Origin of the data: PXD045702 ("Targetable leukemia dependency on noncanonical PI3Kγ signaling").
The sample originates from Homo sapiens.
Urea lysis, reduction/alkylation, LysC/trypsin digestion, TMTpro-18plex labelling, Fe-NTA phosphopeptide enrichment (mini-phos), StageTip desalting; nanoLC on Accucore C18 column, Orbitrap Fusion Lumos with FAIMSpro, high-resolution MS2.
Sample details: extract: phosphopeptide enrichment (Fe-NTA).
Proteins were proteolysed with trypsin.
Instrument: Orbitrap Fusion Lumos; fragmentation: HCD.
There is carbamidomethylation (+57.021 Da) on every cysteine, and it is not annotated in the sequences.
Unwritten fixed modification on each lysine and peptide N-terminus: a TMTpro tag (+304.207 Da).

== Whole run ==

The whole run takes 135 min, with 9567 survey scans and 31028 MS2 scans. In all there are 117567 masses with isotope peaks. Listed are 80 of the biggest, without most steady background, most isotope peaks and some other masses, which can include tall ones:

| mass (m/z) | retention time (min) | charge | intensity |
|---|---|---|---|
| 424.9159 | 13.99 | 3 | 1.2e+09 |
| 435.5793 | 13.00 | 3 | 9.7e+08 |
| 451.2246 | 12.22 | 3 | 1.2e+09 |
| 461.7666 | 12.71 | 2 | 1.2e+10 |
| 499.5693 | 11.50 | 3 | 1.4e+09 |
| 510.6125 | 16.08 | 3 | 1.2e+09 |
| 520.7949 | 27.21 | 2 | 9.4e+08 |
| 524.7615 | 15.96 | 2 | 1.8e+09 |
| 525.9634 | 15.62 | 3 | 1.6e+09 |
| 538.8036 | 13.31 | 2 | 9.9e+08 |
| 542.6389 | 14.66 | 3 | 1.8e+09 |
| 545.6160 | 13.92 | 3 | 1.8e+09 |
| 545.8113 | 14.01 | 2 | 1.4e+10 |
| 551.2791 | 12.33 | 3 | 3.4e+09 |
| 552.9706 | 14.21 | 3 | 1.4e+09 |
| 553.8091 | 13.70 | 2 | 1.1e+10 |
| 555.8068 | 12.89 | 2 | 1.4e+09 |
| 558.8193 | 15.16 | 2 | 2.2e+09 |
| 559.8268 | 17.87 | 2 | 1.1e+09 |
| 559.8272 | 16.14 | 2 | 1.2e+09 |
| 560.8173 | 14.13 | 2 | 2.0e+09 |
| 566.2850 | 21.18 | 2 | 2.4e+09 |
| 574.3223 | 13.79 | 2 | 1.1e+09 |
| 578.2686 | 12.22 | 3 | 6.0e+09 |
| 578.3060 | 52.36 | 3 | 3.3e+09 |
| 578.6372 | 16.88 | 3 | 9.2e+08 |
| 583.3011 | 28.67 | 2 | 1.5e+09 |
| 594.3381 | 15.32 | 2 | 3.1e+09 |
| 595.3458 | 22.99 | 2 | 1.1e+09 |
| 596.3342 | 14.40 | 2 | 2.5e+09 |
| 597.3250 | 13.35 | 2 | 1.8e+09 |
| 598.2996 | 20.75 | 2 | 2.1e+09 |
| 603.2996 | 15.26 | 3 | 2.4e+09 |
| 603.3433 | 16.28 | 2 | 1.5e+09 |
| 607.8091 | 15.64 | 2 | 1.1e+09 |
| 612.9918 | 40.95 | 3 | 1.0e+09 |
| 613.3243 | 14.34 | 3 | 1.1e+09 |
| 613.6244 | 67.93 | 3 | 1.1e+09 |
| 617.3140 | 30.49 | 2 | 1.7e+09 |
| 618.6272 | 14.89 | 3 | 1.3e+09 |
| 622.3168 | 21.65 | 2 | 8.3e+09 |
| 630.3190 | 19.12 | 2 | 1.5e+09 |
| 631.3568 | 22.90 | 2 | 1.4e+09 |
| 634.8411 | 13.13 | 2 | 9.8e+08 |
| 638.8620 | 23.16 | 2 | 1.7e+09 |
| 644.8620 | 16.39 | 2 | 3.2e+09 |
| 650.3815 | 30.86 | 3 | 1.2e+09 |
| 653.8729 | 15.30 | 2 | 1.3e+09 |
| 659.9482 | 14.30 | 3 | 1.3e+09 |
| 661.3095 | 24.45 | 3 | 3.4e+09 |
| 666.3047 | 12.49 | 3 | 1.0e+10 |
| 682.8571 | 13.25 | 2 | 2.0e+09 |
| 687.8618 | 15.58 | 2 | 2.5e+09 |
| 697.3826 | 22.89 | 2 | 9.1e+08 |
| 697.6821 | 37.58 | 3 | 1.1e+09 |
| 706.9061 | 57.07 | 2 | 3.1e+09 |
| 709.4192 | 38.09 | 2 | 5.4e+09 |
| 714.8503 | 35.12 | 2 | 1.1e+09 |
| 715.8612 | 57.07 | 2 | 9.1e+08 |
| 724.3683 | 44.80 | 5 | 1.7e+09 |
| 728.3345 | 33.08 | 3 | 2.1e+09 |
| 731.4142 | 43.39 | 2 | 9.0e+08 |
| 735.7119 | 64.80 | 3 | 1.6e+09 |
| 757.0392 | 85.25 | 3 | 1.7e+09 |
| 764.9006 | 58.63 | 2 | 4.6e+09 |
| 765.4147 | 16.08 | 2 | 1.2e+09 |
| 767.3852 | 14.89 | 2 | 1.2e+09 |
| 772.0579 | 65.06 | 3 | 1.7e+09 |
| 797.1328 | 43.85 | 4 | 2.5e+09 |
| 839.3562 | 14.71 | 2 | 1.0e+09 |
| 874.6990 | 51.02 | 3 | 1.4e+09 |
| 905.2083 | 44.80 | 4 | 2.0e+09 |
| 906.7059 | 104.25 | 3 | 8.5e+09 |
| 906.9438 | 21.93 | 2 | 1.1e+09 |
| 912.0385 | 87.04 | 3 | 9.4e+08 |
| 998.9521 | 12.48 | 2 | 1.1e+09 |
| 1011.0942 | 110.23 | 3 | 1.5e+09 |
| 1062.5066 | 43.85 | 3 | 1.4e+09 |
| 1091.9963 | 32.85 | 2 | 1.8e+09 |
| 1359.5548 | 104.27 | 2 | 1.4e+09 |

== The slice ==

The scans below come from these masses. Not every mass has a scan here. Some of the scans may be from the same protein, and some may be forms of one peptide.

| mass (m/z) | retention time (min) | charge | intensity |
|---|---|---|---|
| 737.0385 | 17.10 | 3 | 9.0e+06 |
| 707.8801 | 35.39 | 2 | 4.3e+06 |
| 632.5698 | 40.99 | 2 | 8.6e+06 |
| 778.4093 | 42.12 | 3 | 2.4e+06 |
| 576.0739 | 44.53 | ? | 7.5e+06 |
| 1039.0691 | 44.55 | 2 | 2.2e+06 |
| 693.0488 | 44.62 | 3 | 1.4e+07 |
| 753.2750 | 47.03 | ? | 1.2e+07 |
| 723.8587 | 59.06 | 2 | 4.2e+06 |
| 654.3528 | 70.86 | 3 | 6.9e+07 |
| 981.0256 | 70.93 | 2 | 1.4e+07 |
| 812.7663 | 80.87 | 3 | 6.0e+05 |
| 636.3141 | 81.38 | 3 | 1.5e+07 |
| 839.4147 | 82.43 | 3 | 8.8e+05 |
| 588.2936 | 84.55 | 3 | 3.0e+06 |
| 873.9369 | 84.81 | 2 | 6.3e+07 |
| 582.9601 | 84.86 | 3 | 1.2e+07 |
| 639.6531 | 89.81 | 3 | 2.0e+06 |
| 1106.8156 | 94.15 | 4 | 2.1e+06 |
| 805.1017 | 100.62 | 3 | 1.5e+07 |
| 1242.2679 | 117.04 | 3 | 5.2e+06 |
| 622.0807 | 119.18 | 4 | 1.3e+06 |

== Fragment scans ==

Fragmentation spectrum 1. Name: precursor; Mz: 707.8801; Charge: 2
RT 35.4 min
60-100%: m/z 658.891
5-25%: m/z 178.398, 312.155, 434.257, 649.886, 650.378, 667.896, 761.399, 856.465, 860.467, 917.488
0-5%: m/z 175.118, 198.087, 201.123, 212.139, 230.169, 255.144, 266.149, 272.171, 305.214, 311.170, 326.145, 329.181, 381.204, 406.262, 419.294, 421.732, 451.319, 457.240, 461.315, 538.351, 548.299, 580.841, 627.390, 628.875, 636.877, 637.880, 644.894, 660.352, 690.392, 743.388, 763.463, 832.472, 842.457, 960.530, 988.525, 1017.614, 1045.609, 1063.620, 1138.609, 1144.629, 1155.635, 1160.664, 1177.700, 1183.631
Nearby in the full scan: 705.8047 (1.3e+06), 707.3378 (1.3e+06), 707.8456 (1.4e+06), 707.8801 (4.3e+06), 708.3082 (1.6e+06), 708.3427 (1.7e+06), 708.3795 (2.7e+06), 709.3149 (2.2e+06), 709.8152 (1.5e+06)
Fragment matches: [(175.118, "y1 +R"), (272.171, "y2 +P"), (690.392, "y6"), (461.315, "b1 +R"), (255.144, "y2-17"), (856.465, "y8-98"), (627.390, "b3-98"), (1045.609, "b7-98"), (658.891, "precursor-98^2"), (305.214, "cleaved tag")]
Top hit: RPS(ph)TFGIPR (98%)

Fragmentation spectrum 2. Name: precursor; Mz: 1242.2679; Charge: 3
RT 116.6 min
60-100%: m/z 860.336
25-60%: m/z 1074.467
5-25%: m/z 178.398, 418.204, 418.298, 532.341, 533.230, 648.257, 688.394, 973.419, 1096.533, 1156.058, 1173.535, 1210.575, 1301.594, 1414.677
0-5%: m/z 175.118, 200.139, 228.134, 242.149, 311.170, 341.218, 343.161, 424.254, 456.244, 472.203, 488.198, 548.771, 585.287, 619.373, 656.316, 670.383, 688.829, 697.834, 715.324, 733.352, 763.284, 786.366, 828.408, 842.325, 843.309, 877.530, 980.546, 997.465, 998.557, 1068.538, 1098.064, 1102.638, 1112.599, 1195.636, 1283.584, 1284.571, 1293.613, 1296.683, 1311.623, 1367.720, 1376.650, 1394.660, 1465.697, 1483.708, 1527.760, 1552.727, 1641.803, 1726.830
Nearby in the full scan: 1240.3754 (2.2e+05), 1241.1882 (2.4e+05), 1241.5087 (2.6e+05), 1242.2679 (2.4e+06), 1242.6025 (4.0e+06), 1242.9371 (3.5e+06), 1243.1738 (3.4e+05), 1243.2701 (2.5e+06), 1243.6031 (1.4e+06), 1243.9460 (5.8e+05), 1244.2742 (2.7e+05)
Fragment matches: [(175.118, "y1 +R"), (418.204, "y3 +NE"), (533.230, "y4 +D"), (648.257, "y5 +D"), (763.284, "y6 +D"), (860.336, "y7 +P"), (973.419, "y8 +I"), (1074.467, "y9 +T"), (1173.535, "y10 +V"), (1301.594, "y11 +Q"), (1414.677, "y12 +I"), (1527.760, "y13 +I"), (1641.803, "y14 +N"), (418.298, "b1 +I"), (532.341, "b2 +N"), (619.373, "b3 +S"), (786.366, "b4 +S(ph)"), (997.465, "b6 +PN"), (1096.533, "b7 +V"), (1210.575, "b8 +N"), (1311.623, "b9 +T"), (1483.708, "b11 +TA"), (1726.830, "b14 +SGV"), (842.325, "y7-18"), (843.309, "y7-17"), (1283.584, "y11-18"), (1284.571, "y11-17"), (688.394, "b4-98"), (998.557, "b7-98"), (1112.599, "b8-98"), (1293.613, "b9-18"), (1394.660, "b10-18"), (1465.697, "b11-18"), (1552.727, "b12-18"), (1068.538, "a7"), (200.139, "int LN-28"), (228.134, "int LN"), (242.149, "int IQ"), (311.170, "int PNV"), (341.218, "int LNI"), (343.161, "int DLN"), (456.244, "int DLNI"), (472.203, "int EDLN")]
Top hit: INSS(ph)PNVNTTASGVEDLNIIQVTIPDDDNER (98%)

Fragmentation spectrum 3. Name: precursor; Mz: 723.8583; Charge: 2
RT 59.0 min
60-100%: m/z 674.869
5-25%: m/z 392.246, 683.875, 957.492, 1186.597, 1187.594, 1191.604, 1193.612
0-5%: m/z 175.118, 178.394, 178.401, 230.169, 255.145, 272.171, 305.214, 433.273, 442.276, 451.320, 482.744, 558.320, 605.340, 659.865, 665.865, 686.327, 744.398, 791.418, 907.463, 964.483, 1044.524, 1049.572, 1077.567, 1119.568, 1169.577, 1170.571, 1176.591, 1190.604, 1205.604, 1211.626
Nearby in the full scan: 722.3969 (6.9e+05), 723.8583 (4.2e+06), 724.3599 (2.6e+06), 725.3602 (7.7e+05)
Fragment matches: [(175.118, "y1 +R"), (272.171, "y2 +P"), (442.276, "y4 +GI"), (605.340, "y5 +Y"), (791.418, "y6 +W"), (392.246, "b1 +S"), (255.145, "y2-17"), (957.492, "y8-98"), (558.320, "b3-98"), (744.398, "b4-98"), (907.463, "b5-98"), (964.483, "b6-98"), (1077.567, "b7-98"), (674.869, "precursor-98^2"), (305.214, "cleaved tag")]
Top hit: SPS(ph)WYGIPR (95%)

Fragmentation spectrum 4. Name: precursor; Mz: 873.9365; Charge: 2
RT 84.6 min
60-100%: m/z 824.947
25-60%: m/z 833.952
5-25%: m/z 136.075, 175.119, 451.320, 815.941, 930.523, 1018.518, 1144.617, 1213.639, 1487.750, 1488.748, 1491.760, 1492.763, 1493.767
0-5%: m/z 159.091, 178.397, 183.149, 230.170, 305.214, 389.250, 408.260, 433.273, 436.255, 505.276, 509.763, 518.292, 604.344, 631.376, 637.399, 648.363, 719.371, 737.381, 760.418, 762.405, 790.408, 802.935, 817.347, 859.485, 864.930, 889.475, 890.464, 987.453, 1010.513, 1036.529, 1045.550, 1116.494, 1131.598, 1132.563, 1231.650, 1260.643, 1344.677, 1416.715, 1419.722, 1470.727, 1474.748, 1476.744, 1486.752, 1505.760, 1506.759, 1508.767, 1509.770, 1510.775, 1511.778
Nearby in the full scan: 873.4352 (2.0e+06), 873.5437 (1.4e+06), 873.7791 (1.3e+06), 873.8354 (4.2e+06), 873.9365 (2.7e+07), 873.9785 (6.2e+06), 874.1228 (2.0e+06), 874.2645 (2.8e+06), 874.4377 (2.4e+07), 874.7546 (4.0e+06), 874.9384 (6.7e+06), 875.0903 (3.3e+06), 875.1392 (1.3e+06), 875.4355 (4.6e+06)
Fragment matches: [(175.119, "y1 +R"), (389.250, "y3 +TL"), (518.292, "y4 +E"), (631.376, "y5 +I"), (760.418, "y6 +E"), (859.485, "y7 +V"), (930.523, "y8 +A"), (1045.550, "y9 +D"), (1144.617, "y10 +V"), (436.255, "b1 +M"), (817.347, "b4 +S(ph)VD"), (987.453, "b6 +AV"), (1116.494, "b7 +E"), (1213.639, "y11-98"), (505.276, "b2-98"), (604.344, "b3-98"), (719.371, "b4-98"), (790.408, "b5-98"), (889.475, "b6-98"), (1018.518, "b7-98"), (1131.598, "b8-98"), (1260.643, "b9-98"), (408.260, "a1"), (824.947, "precursor-98^2"), (864.930, "precursor-18^2"), (305.214, "cleaved tag")]
Top hit: MS(ph)VDAVEIETLR (99%)

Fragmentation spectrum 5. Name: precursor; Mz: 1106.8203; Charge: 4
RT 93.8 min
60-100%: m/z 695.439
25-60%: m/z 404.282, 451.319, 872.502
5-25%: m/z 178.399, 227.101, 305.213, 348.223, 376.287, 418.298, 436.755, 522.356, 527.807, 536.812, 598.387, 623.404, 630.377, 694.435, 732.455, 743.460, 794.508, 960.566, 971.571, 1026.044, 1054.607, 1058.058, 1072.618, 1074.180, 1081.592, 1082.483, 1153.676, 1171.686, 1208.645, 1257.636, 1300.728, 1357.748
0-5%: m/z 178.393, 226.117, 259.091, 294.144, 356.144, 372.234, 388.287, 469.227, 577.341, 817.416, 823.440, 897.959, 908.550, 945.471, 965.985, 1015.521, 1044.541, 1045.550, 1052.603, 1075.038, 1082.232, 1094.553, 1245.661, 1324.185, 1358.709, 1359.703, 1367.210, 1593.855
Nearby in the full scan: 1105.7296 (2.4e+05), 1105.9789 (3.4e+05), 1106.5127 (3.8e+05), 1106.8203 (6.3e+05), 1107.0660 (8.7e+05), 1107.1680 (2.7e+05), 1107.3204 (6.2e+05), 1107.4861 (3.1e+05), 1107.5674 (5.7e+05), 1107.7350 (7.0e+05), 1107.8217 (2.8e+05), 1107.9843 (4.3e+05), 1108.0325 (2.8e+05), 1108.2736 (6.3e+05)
Fragment matches: [(451.319, "y1 +K"), (598.387, "y2 +F"), (695.439, "y3 +P"), (348.223, "y3^2"), (794.508, "y4 +V"), (908.550, "y5 +N"), (1052.603, "y7 +GS"), (1593.855, "y12"), (965.985, "y14^2 +RT(ph)"), (1015.521, "y15^2 +V"), (1094.553, "y17^2 +SA"), (1257.636, "y20^2 +PQT"), (404.282, "b1 +V"), (630.377, "b3 +PE"), (743.460, "b4 +I"), (872.502, "b5 +E"), (971.571, "b6 +V"), (1072.618, "b7 +T"), (1171.686, "b8 +V"), (1300.728, "b9 +E"), (1357.748, "b10 +G"), (1208.645, "y20-98^2"), (1054.607, "b7-18"), (1153.676, "b8-18"), (1367.210, "b23-98^2"), (376.287, "a1"), (226.117, "int PQ"), (227.101, "int PE"), (469.227, "int PEIE"), (305.213, "cleaved tag")]
Top hit: VPEIEVTVEGPNNNNPQTSAVRT(ph)PTQTNGSNVPFK (75%); alternatively VPEIEVTVEGPNNNNPQTS(ph)AVRTPTQTNGSNVPFK (10%)
Same sequence; the site is what is uncertain.

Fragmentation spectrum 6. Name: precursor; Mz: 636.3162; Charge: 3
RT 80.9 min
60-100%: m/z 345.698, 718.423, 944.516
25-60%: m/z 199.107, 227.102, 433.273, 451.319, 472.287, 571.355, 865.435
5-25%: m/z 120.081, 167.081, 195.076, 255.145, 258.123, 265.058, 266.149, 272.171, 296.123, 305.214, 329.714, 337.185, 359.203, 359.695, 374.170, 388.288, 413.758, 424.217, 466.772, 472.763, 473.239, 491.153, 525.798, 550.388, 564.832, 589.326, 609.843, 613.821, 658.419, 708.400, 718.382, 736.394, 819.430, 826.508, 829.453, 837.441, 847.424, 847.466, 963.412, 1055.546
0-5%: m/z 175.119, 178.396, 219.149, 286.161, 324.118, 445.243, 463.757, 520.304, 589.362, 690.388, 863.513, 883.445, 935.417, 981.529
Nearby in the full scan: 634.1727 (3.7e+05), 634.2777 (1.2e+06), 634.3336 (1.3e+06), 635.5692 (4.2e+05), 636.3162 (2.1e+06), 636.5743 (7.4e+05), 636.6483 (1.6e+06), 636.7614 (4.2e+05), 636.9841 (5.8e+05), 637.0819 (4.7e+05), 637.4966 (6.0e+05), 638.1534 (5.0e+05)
Fragment matches: [(175.119, "y1 +R"), (272.171, "y2 +P"), (359.203, "y3 +S"), (472.287, "y4 +I"), (571.355, "y5 +V"), (718.423, "y6 +F"), (847.466, "y7 +E"), (944.516, "y8 +P"), (472.763, "y8^2"), (433.273, "b1 +Q"), (520.304, "b2 +S"), (963.412, "b5 +S(ph)FE"), (255.145, "y2-17"), (829.453, "y7-18"), (463.757, "y8-18^2"), (1055.546, "y9-18"), (589.326, "b3-98"), (736.394, "b4-98"), (865.435, "b5-98"), (935.417, "a5"), (199.107, "int EP-28"), (227.102, "int EP"), (374.170, "int FEP"), (473.239, "int PEFV"), (120.081, "imm F"), (305.214, "cleaved tag")]
Top hit: QSS(ph)FEPEFVISPR (95%)

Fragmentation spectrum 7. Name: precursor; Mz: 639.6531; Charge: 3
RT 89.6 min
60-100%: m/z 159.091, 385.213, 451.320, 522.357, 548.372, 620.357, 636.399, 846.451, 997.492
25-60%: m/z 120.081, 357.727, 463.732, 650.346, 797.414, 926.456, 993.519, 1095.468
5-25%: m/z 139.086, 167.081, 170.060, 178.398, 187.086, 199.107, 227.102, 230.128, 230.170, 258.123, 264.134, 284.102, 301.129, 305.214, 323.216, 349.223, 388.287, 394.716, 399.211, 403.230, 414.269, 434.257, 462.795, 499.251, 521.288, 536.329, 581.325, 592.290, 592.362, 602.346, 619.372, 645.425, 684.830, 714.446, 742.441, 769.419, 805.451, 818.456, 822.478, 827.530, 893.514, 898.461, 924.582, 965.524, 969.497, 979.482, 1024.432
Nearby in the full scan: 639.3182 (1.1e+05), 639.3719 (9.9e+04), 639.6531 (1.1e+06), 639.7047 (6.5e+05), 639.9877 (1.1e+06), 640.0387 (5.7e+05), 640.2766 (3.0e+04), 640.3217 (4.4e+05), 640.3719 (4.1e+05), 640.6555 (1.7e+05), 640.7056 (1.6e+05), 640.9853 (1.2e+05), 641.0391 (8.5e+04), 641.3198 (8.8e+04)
Fragment matches: [(451.320, "y1 +K"), (522.357, "y2 +A"), (636.399, "y3 +N"), (822.478, "y4 +W"), (893.514, "y5 +A"), (434.257, "b1 +E"), (581.325, "b2 +F"), (1024.432, "b5 +S(ph)FE"), (1095.468, "b6 +A"), (619.372, "y3-17"), (805.451, "y4-17"), (403.230, "y4-17^2"), (650.346, "b3-98"), (797.414, "b4-98"), (926.456, "b5-98"), (997.492, "b6-98"), (230.128, "int AW-28"), (258.123, "int AW"), (301.129, "int WN"), (120.081, "imm F"), (159.091, "imm W"), (305.214, "cleaved tag")]
Top hit: EFS(ph)FEAWNAK (99%)

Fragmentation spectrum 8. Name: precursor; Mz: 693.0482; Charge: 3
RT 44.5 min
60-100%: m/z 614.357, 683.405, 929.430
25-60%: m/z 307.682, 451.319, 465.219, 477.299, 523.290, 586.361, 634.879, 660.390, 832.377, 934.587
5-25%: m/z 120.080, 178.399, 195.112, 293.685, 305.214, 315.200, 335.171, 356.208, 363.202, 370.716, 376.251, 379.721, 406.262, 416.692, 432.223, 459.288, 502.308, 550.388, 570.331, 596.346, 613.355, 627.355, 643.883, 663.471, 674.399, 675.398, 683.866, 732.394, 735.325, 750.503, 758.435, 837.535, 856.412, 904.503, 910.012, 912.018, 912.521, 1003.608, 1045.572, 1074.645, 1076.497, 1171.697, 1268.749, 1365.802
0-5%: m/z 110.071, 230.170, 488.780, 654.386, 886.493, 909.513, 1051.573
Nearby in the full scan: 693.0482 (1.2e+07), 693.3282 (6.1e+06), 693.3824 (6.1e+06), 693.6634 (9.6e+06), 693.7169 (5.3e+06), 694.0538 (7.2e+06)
Fragment matches: [(451.319, "y1 +K"), (550.388, "y2 +V"), (663.471, "y3 +L"), (750.503, "y4 +S"), (837.535, "y5 +S"), (934.587, "y6 +P"), (683.866, "y10^2"), (732.394, "y11^2 +P"), (376.251, "b1 +A"), (477.299, "b2 +T"), (614.357, "b3 +H"), (307.682, "b3^2"), (356.208, "b4^2 +P"), (488.780, "b7^2 +PPA"), (1003.608, "y7-98"), (502.308, "y7-98^2"), (1074.645, "y8-98"), (1171.697, "y9-98"), (1268.749, "y10-98"), (634.879, "y10-98^2"), (1365.802, "y11-98"), (683.405, "y11-98^2"), (459.288, "b2-18"), (596.346, "b3-18"), (1045.572, "b8-98"), (523.290, "b8-98^2"), (586.361, "a3"), (660.390, "precursor-98^3"), (195.112, "int PP"), (363.202, "int PPPA"), (110.071, "imm H"), (305.214, "cleaved tag")]
Top hit: ATHPPPAS(ph)PSSLVK (99%)

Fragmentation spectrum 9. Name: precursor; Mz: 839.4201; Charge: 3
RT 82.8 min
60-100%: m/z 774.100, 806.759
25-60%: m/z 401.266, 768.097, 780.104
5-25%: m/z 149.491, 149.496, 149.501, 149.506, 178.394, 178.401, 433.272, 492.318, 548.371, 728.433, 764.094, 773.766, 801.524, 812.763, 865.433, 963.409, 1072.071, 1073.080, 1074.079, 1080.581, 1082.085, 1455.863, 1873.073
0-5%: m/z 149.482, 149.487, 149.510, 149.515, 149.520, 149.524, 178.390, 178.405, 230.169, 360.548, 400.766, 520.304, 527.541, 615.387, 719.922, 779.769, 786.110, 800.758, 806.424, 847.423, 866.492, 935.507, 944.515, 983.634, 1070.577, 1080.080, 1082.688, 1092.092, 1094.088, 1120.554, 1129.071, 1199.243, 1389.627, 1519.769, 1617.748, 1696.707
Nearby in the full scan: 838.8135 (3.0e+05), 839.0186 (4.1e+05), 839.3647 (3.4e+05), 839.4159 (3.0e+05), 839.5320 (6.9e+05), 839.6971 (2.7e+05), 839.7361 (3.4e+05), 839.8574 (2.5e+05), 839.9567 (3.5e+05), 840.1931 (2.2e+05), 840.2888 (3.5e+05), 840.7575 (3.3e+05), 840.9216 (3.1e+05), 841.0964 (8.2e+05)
Against scan 6, this peptide measures about 609.31 Da heavier. Shared peaks include scan 6's b1, b2 and b5.
Fragment matches: [(548.371, "y2 +PK"), (801.524, "y4 +PR"), (401.266, "y4^2"), (433.272, "b1 +Q"), (520.304, "b2 +S"), (963.409, "b5 +S(ph)FE"), (983.634, "y6-98"), (1082.688, "y7-98"), (615.387, "y8-98^2"), (1455.863, "y10-98"), (728.433, "y10-98^2"), (866.492, "y12-98^2"), (865.433, "b5-98"), (1617.748, "b11-98"), (806.759, "precursor-98^3")]
Top hit: QSS(ph)FEPEFVIS(ph)PRPK (98%)

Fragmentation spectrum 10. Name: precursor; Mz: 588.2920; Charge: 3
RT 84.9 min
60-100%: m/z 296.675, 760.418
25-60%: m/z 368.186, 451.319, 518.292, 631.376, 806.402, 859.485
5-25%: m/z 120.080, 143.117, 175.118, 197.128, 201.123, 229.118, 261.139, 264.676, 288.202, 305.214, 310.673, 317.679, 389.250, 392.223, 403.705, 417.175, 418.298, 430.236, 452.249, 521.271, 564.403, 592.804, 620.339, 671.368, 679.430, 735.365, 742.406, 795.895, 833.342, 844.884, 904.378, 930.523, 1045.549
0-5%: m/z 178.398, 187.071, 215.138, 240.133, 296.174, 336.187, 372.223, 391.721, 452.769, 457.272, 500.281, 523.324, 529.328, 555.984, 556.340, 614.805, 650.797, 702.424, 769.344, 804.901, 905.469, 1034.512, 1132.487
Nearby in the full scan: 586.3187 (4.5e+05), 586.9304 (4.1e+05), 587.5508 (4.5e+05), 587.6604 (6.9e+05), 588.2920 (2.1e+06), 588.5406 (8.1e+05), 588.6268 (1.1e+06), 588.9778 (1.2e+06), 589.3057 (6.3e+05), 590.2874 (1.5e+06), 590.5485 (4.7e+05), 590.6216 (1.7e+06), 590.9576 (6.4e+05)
Against scan 4, this peptide measures about 16.00 Da heavier. Shared peaks include scan 4's y1, y3, y4, y5, y6, y7, y8 and y9. Shifted by that mass: that scan's b1 to 452.249, b4 to 833.342, b7 to 1132.487.
Fragment matches: [(175.118, "y1 +R"), (288.202, "y2 +L"), (389.250, "y3 +T"), (518.292, "y4 +E"), (631.376, "y5 +I"), (760.418, "y6 +E"), (859.485, "y7 +V"), (930.523, "y8 +A"), (1045.549, "y9 +D"), (452.249, "b1 +M(ox)"), (833.342, "b4 +S(ph)VD"), (904.378, "b5 +A"), (1132.487, "b7 +VE"), (372.223, "y3-17"), (500.281, "y4-18"), (742.406, "y6-18"), (521.271, "b2-98"), (620.339, "b3-98"), (735.365, "b4-98"), (769.344, "b4-64"), (806.402, "b5-98"), (905.469, "b6-98"), (1034.512, "b7-98"), (187.071, "int DA"), (197.128, "int TL-18"), (201.123, "int VE-28"), (215.138, "int TL"), (229.118, "int VE"), (305.214, "cleaved tag")]
Top hit: M(ox)S(ph)VDAVEIETLR (99%)

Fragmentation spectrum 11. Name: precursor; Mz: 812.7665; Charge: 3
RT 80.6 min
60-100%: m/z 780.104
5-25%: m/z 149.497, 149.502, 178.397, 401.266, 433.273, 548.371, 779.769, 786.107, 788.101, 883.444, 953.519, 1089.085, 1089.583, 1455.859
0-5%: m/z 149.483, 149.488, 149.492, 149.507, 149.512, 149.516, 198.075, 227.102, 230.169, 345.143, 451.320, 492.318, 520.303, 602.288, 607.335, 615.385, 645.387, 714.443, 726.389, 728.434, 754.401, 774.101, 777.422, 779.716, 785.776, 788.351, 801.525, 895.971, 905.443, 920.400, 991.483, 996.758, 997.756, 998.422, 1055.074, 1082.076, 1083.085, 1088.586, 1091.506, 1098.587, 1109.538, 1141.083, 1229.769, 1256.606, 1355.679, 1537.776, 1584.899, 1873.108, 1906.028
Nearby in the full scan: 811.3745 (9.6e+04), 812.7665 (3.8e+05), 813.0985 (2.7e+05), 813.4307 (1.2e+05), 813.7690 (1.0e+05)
Against scan 9, this peptide measures about 79.96 Da lighter. The peaks in common include that scan's b1, b2, y2, y4 and y4^2. Moved by the same mass: that scan's b5 to 883.444.
Fragment matches: [(451.320, "y1 +K"), (548.371, "y2 +P"), (801.525, "y4 +PR"), (401.266, "y4^2"), (777.422, "y10^2"), (433.273, "b1 +Q"), (520.303, "b2 +S"), (607.335, "b3 +S"), (754.401, "b4 +F"), (883.444, "b5 +E"), (1109.538, "b7 +PE"), (1256.606, "b8 +F"), (1355.679, "b9 +V"), (1229.769, "y8-98"), (615.385, "y8-98^2"), (1455.859, "y10-98"), (728.434, "y10-98^2"), (1584.899, "y11-98"), (1906.028, "y14-98"), (953.519, "y14-98^2"), (1537.776, "b11-98"), (895.971, "b13-98^2"), (780.104, "precursor-98^3"), (227.102, "int EP")]
Top hit: QSSFEPEFVIS(ph)PRPK (99%)

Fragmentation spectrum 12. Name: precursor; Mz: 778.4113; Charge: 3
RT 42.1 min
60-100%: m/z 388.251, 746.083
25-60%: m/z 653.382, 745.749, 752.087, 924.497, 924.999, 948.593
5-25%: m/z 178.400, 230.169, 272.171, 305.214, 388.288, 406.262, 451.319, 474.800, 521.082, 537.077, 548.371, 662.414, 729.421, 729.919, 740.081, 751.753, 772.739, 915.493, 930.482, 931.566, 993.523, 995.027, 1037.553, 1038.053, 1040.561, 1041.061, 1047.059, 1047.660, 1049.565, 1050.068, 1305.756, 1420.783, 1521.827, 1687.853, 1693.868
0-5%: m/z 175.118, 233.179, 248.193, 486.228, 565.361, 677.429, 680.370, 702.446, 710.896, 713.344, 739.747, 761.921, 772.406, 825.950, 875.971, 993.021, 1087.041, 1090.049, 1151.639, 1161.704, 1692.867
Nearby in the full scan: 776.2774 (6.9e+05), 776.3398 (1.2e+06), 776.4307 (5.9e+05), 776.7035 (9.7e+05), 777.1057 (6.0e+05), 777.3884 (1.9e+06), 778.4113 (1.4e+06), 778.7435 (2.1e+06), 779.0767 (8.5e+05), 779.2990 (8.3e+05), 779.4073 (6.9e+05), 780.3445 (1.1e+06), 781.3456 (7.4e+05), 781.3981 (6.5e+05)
Fragment matches: [(175.118, "y1 +R"), (272.171, "y2 +P"), (948.593, "y5 +PFK"), (474.800, "y5^2"), (1047.660, "y6 +V"), (1161.704, "y7 +N"), (1305.756, "y9 +GS"), (653.382, "y9^2"), (1420.783, "y10 +N(deam)"), (710.896, "y10^2"), (1521.827, "y11 +T"), (406.262, "b1 +T"), (931.566, "y5-17"), (915.493, "y14-98^2"), (930.482, "b6-98"), (745.749, "precursor-98^3"), (772.406, "precursor-18^3"), (772.739, "precursor-17^3"), (677.429, "int PFK"), (305.214, "cleaved tag"), (746.083, "precursor-98^3+i")]
Top hit: TPT(ph)QTN(deam)GSNVPFKPR (80%)

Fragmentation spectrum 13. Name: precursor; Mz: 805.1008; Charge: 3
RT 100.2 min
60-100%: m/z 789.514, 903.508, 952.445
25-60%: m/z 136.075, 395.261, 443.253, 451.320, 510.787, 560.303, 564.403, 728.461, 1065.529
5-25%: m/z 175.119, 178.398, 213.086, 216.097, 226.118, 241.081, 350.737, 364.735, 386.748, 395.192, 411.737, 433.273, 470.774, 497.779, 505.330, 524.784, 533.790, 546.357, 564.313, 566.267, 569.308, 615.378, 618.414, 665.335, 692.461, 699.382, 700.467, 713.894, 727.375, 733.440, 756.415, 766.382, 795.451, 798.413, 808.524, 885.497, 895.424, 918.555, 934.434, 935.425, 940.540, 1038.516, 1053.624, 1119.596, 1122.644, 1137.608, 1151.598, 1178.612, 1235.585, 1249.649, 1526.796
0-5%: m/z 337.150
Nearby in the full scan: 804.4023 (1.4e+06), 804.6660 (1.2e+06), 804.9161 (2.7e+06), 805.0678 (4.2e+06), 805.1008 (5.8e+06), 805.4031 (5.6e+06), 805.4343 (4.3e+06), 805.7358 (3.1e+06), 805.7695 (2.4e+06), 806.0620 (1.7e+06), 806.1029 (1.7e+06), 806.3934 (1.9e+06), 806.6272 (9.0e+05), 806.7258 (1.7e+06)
Fragment matches: [(451.320, "y1 +K"), (564.403, "y2 +L"), (692.461, "y3 +Q"), (789.514, "y4 +P"), (395.261, "y4^2"), (918.555, "y5 +E"), (433.273, "b1 +Q"), (546.357, "b2 +I"), (1038.516, "b6"), (1151.598, "b7 +L"), (386.748, "y4-17^2"), (615.378, "b3-98"), (728.461, "b4-98"), (940.540, "b6-98"), (1053.624, "b7-98"), (1526.796, "b11-98")]
Top hit: QIS(ph)LPDLSQEEPQLK (99%)

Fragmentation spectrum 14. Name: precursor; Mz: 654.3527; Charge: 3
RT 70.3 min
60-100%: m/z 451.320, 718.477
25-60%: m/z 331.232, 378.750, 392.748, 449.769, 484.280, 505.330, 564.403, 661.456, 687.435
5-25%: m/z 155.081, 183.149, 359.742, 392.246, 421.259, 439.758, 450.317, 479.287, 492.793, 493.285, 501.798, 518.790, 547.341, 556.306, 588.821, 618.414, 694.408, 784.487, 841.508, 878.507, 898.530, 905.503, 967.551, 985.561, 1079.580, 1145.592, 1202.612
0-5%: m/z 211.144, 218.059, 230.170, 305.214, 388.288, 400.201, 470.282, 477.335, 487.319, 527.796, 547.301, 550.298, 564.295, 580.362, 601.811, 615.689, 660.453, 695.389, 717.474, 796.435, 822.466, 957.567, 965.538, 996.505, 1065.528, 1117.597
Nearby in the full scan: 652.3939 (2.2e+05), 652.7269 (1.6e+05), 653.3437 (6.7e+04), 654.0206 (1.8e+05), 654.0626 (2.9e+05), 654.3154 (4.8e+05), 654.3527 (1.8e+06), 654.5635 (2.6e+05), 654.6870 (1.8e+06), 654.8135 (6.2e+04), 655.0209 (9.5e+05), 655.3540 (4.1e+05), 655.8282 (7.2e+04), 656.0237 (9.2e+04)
Fragment matches: [(451.320, "y1 +K"), (564.403, "y2 +I"), (661.456, "y3 +P"), (331.232, "y3^2"), (718.477, "y4 +G"), (359.742, "y4^2"), (878.507, "y5 +C"), (439.758, "y5^2"), (965.538, "y6 +S"), (1079.580, "y8 +GG"), (588.821, "y9^2 +P"), (392.246, "b1 +S"), (505.330, "b2 +I"), (618.414, "b3 +L"), (996.505, "b7"), (487.319, "b2-18"), (687.435, "b4-98"), (784.487, "b5-98"), (841.508, "b6-98"), (898.530, "b7-98"), (985.561, "b8-98"), (1065.528, "b8-18"), (1145.592, "b9-98"), (1202.612, "b10-98"), (477.335, "a2"), (155.081, "int PG"), (183.149, "int PI-28"), (211.144, "int PI"), (218.059, "int CG"), (305.214, "cleaved tag")]
Top hit: SILS(ph)PGGSCGPIK (99%)

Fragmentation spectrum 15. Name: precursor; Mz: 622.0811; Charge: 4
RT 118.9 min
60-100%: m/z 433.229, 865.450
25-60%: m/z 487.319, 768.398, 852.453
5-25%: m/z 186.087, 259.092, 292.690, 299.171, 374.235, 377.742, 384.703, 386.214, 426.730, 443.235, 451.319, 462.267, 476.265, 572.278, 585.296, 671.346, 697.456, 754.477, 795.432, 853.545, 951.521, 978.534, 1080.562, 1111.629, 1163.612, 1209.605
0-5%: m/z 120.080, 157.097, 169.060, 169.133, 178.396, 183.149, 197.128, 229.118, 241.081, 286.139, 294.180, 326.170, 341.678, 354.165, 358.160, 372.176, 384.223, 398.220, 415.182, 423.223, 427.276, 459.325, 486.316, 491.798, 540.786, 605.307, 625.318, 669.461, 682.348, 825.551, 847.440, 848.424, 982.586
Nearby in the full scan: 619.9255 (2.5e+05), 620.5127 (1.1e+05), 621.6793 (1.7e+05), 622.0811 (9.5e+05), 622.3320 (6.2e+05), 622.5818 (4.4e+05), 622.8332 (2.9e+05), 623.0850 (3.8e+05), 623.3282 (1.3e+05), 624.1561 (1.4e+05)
Fragment matches: [(386.214, "y4"), (443.235, "y5 +G"), (572.278, "y6 +E"), (671.346, "y7 +V"), (768.398, "y8 +P"), (384.703, "y8^2"), (865.450, "y9 +P"), (433.229, "y9^2"), (978.534, "y10 +L"), (1163.612, "y12 +GQ"), (585.296, "b2 +S(ph)L"), (682.348, "b3 +P"), (795.432, "b4 +L"), (852.453, "b5 +G"), (951.521, "b6 +V"), (1080.562, "b7 +E"), (1209.605, "b8 +E"), (847.440, "y9-18"), (848.424, "y9-17"), (487.319, "b2-98"), (697.456, "b4-98"), (754.477, "b5-98"), (853.545, "b6-98"), (982.586, "b7-98"), (1111.629, "b8-98"), (157.097, "int GV"), (169.133, "int PV-28"), (186.087, "int GQ"), (197.128, "int PV"), (229.118, "int VE"), (241.081, "int EE-18"), (259.092, "int EE"), (286.139, "int GVE"), (294.180, "int PPV"), (299.171, "int LGQ"), (326.170, "int PVE"), (354.165, "int EEL-18"), (358.160, "int VEE"), (372.176, "int EEL"), (415.182, "int GVEE"), (423.223, "int PPVE"), (625.318, "int PLGVEE")]
Top hit: S(ph)LPLGVEELGQLPPVEGPGGR (99%)

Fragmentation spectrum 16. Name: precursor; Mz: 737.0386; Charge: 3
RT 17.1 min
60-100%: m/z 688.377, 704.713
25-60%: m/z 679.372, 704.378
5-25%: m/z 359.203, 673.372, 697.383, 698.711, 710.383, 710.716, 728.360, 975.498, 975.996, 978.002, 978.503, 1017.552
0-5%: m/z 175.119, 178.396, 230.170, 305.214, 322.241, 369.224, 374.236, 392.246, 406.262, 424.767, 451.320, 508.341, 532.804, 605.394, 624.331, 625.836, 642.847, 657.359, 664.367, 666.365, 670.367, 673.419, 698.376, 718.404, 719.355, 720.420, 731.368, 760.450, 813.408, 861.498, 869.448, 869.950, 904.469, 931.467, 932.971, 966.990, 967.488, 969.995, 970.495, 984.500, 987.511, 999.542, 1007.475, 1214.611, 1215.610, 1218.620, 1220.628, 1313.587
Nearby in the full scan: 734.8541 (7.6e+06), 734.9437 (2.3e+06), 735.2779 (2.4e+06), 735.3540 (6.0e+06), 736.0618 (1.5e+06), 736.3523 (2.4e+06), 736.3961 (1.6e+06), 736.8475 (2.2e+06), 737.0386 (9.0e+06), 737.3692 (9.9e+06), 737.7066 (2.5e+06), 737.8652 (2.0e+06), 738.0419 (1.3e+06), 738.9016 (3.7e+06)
Fragment matches: [(451.320, "y1 +K"), (508.341, "y2 +G"), (605.394, "y3 +P"), (424.767, "y5^2 +SR"), (532.804, "y7^2 +SE"), (625.836, "y9^2 +GE"), (392.246, "b1 +S"), (704.378, "precursor-98^3"), (731.368, "precursor-17^3"), (305.214, "cleaved tag"), (704.713, "precursor-98^3+i")]
Top hit: SLGS(ph)TEGESESRPGK (55%); alternatively SLGST(ph)EGESESRPGK (25%); alternatively S(ph)LGSTEGESESRPGK (10%)
Same sequence; the site is what is uncertain.

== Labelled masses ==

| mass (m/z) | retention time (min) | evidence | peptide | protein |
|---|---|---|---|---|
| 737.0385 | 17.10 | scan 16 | SLGS(ph)TEGESESRPGK (site uncertain) | RGS14 |
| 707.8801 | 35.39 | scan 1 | RPS(ph)TFGIPR | GTF2I |
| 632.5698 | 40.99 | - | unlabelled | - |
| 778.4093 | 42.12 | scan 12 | TPT(ph)QTN(deam)GSNVPFKPR (uncertain) | GTF2I, if the peptide is right |
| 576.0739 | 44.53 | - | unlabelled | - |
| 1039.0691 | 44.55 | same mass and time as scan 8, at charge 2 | ATHPPPAS(ph)PSSLVK | RGS14 |
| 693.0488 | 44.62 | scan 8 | ATHPPPAS(ph)PSSLVK | RGS14 |
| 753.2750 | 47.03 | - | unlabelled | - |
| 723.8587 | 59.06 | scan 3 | SPS(ph)WYGIPR | GTF2I |
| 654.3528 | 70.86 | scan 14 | SILS(ph)PGGSCGPIK | GTF2I |
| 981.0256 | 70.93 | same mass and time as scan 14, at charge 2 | SILS(ph)PGGSCGPIK | GTF2I |
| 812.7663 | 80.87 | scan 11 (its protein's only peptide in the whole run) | QSSFEPEFVIS(ph)PRPK | RMI1 (rests on one peptide) |
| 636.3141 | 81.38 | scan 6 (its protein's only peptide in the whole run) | QSS(ph)FEPEFVISPR | RMI1 (rests on one peptide) |
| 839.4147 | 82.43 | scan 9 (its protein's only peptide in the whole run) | QSS(ph)FEPEFVIS(ph)PRPK | RMI1 (rests on one peptide) |
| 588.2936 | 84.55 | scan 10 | M(ox)S(ph)VDAVEIETLR | GTF2I |
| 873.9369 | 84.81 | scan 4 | MS(ph)VDAVEIETLR | GTF2I |
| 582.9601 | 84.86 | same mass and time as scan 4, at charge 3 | MS(ph)VDAVEIETLR | GTF2I |
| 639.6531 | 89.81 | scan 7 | EFS(ph)FEAWNAK | GTF2I |
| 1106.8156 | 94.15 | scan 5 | VPEIEVTVEGPNNNNPQTSAVRT(ph)PTQTNGSNVPFK (site uncertain) | GTF2I |
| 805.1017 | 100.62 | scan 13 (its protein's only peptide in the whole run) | QIS(ph)LPDLSQEEPQLK | MTFR1 (rests on one peptide) |
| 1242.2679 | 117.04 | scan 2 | INSS(ph)PNVNTTASGVEDLNIIQVTIPDDDNER | GTF2I |
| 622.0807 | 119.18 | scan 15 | S(ph)LPLGVEELGQLPPVEGPGGR | RGS14 |

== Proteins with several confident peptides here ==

- Scans 1, 2, 3, 4, 5, 7, 10 and 14: 7 peptides of General transcription factor II-I (GTF2I, P78347). These scans cover residues 102-113, 207-219, 515-523, 681-715, 720-729, 782-790 and 828-858 of its 998 residues. Scan 12 may belong here too.
- Scans 6, 9 and 11: 2 peptides of RecQ-mediated genome instability protein 1 (RMI1, Q9H9A7). These scans cover residues 282-296 of its 625 residues.
- Scans 8, 15 and 16: 3 peptides of Regulator of G-protein signaling 14 (RGS14, O43566). These scans cover residues 218-238, 288-302 and 471-484 of its 566 residues.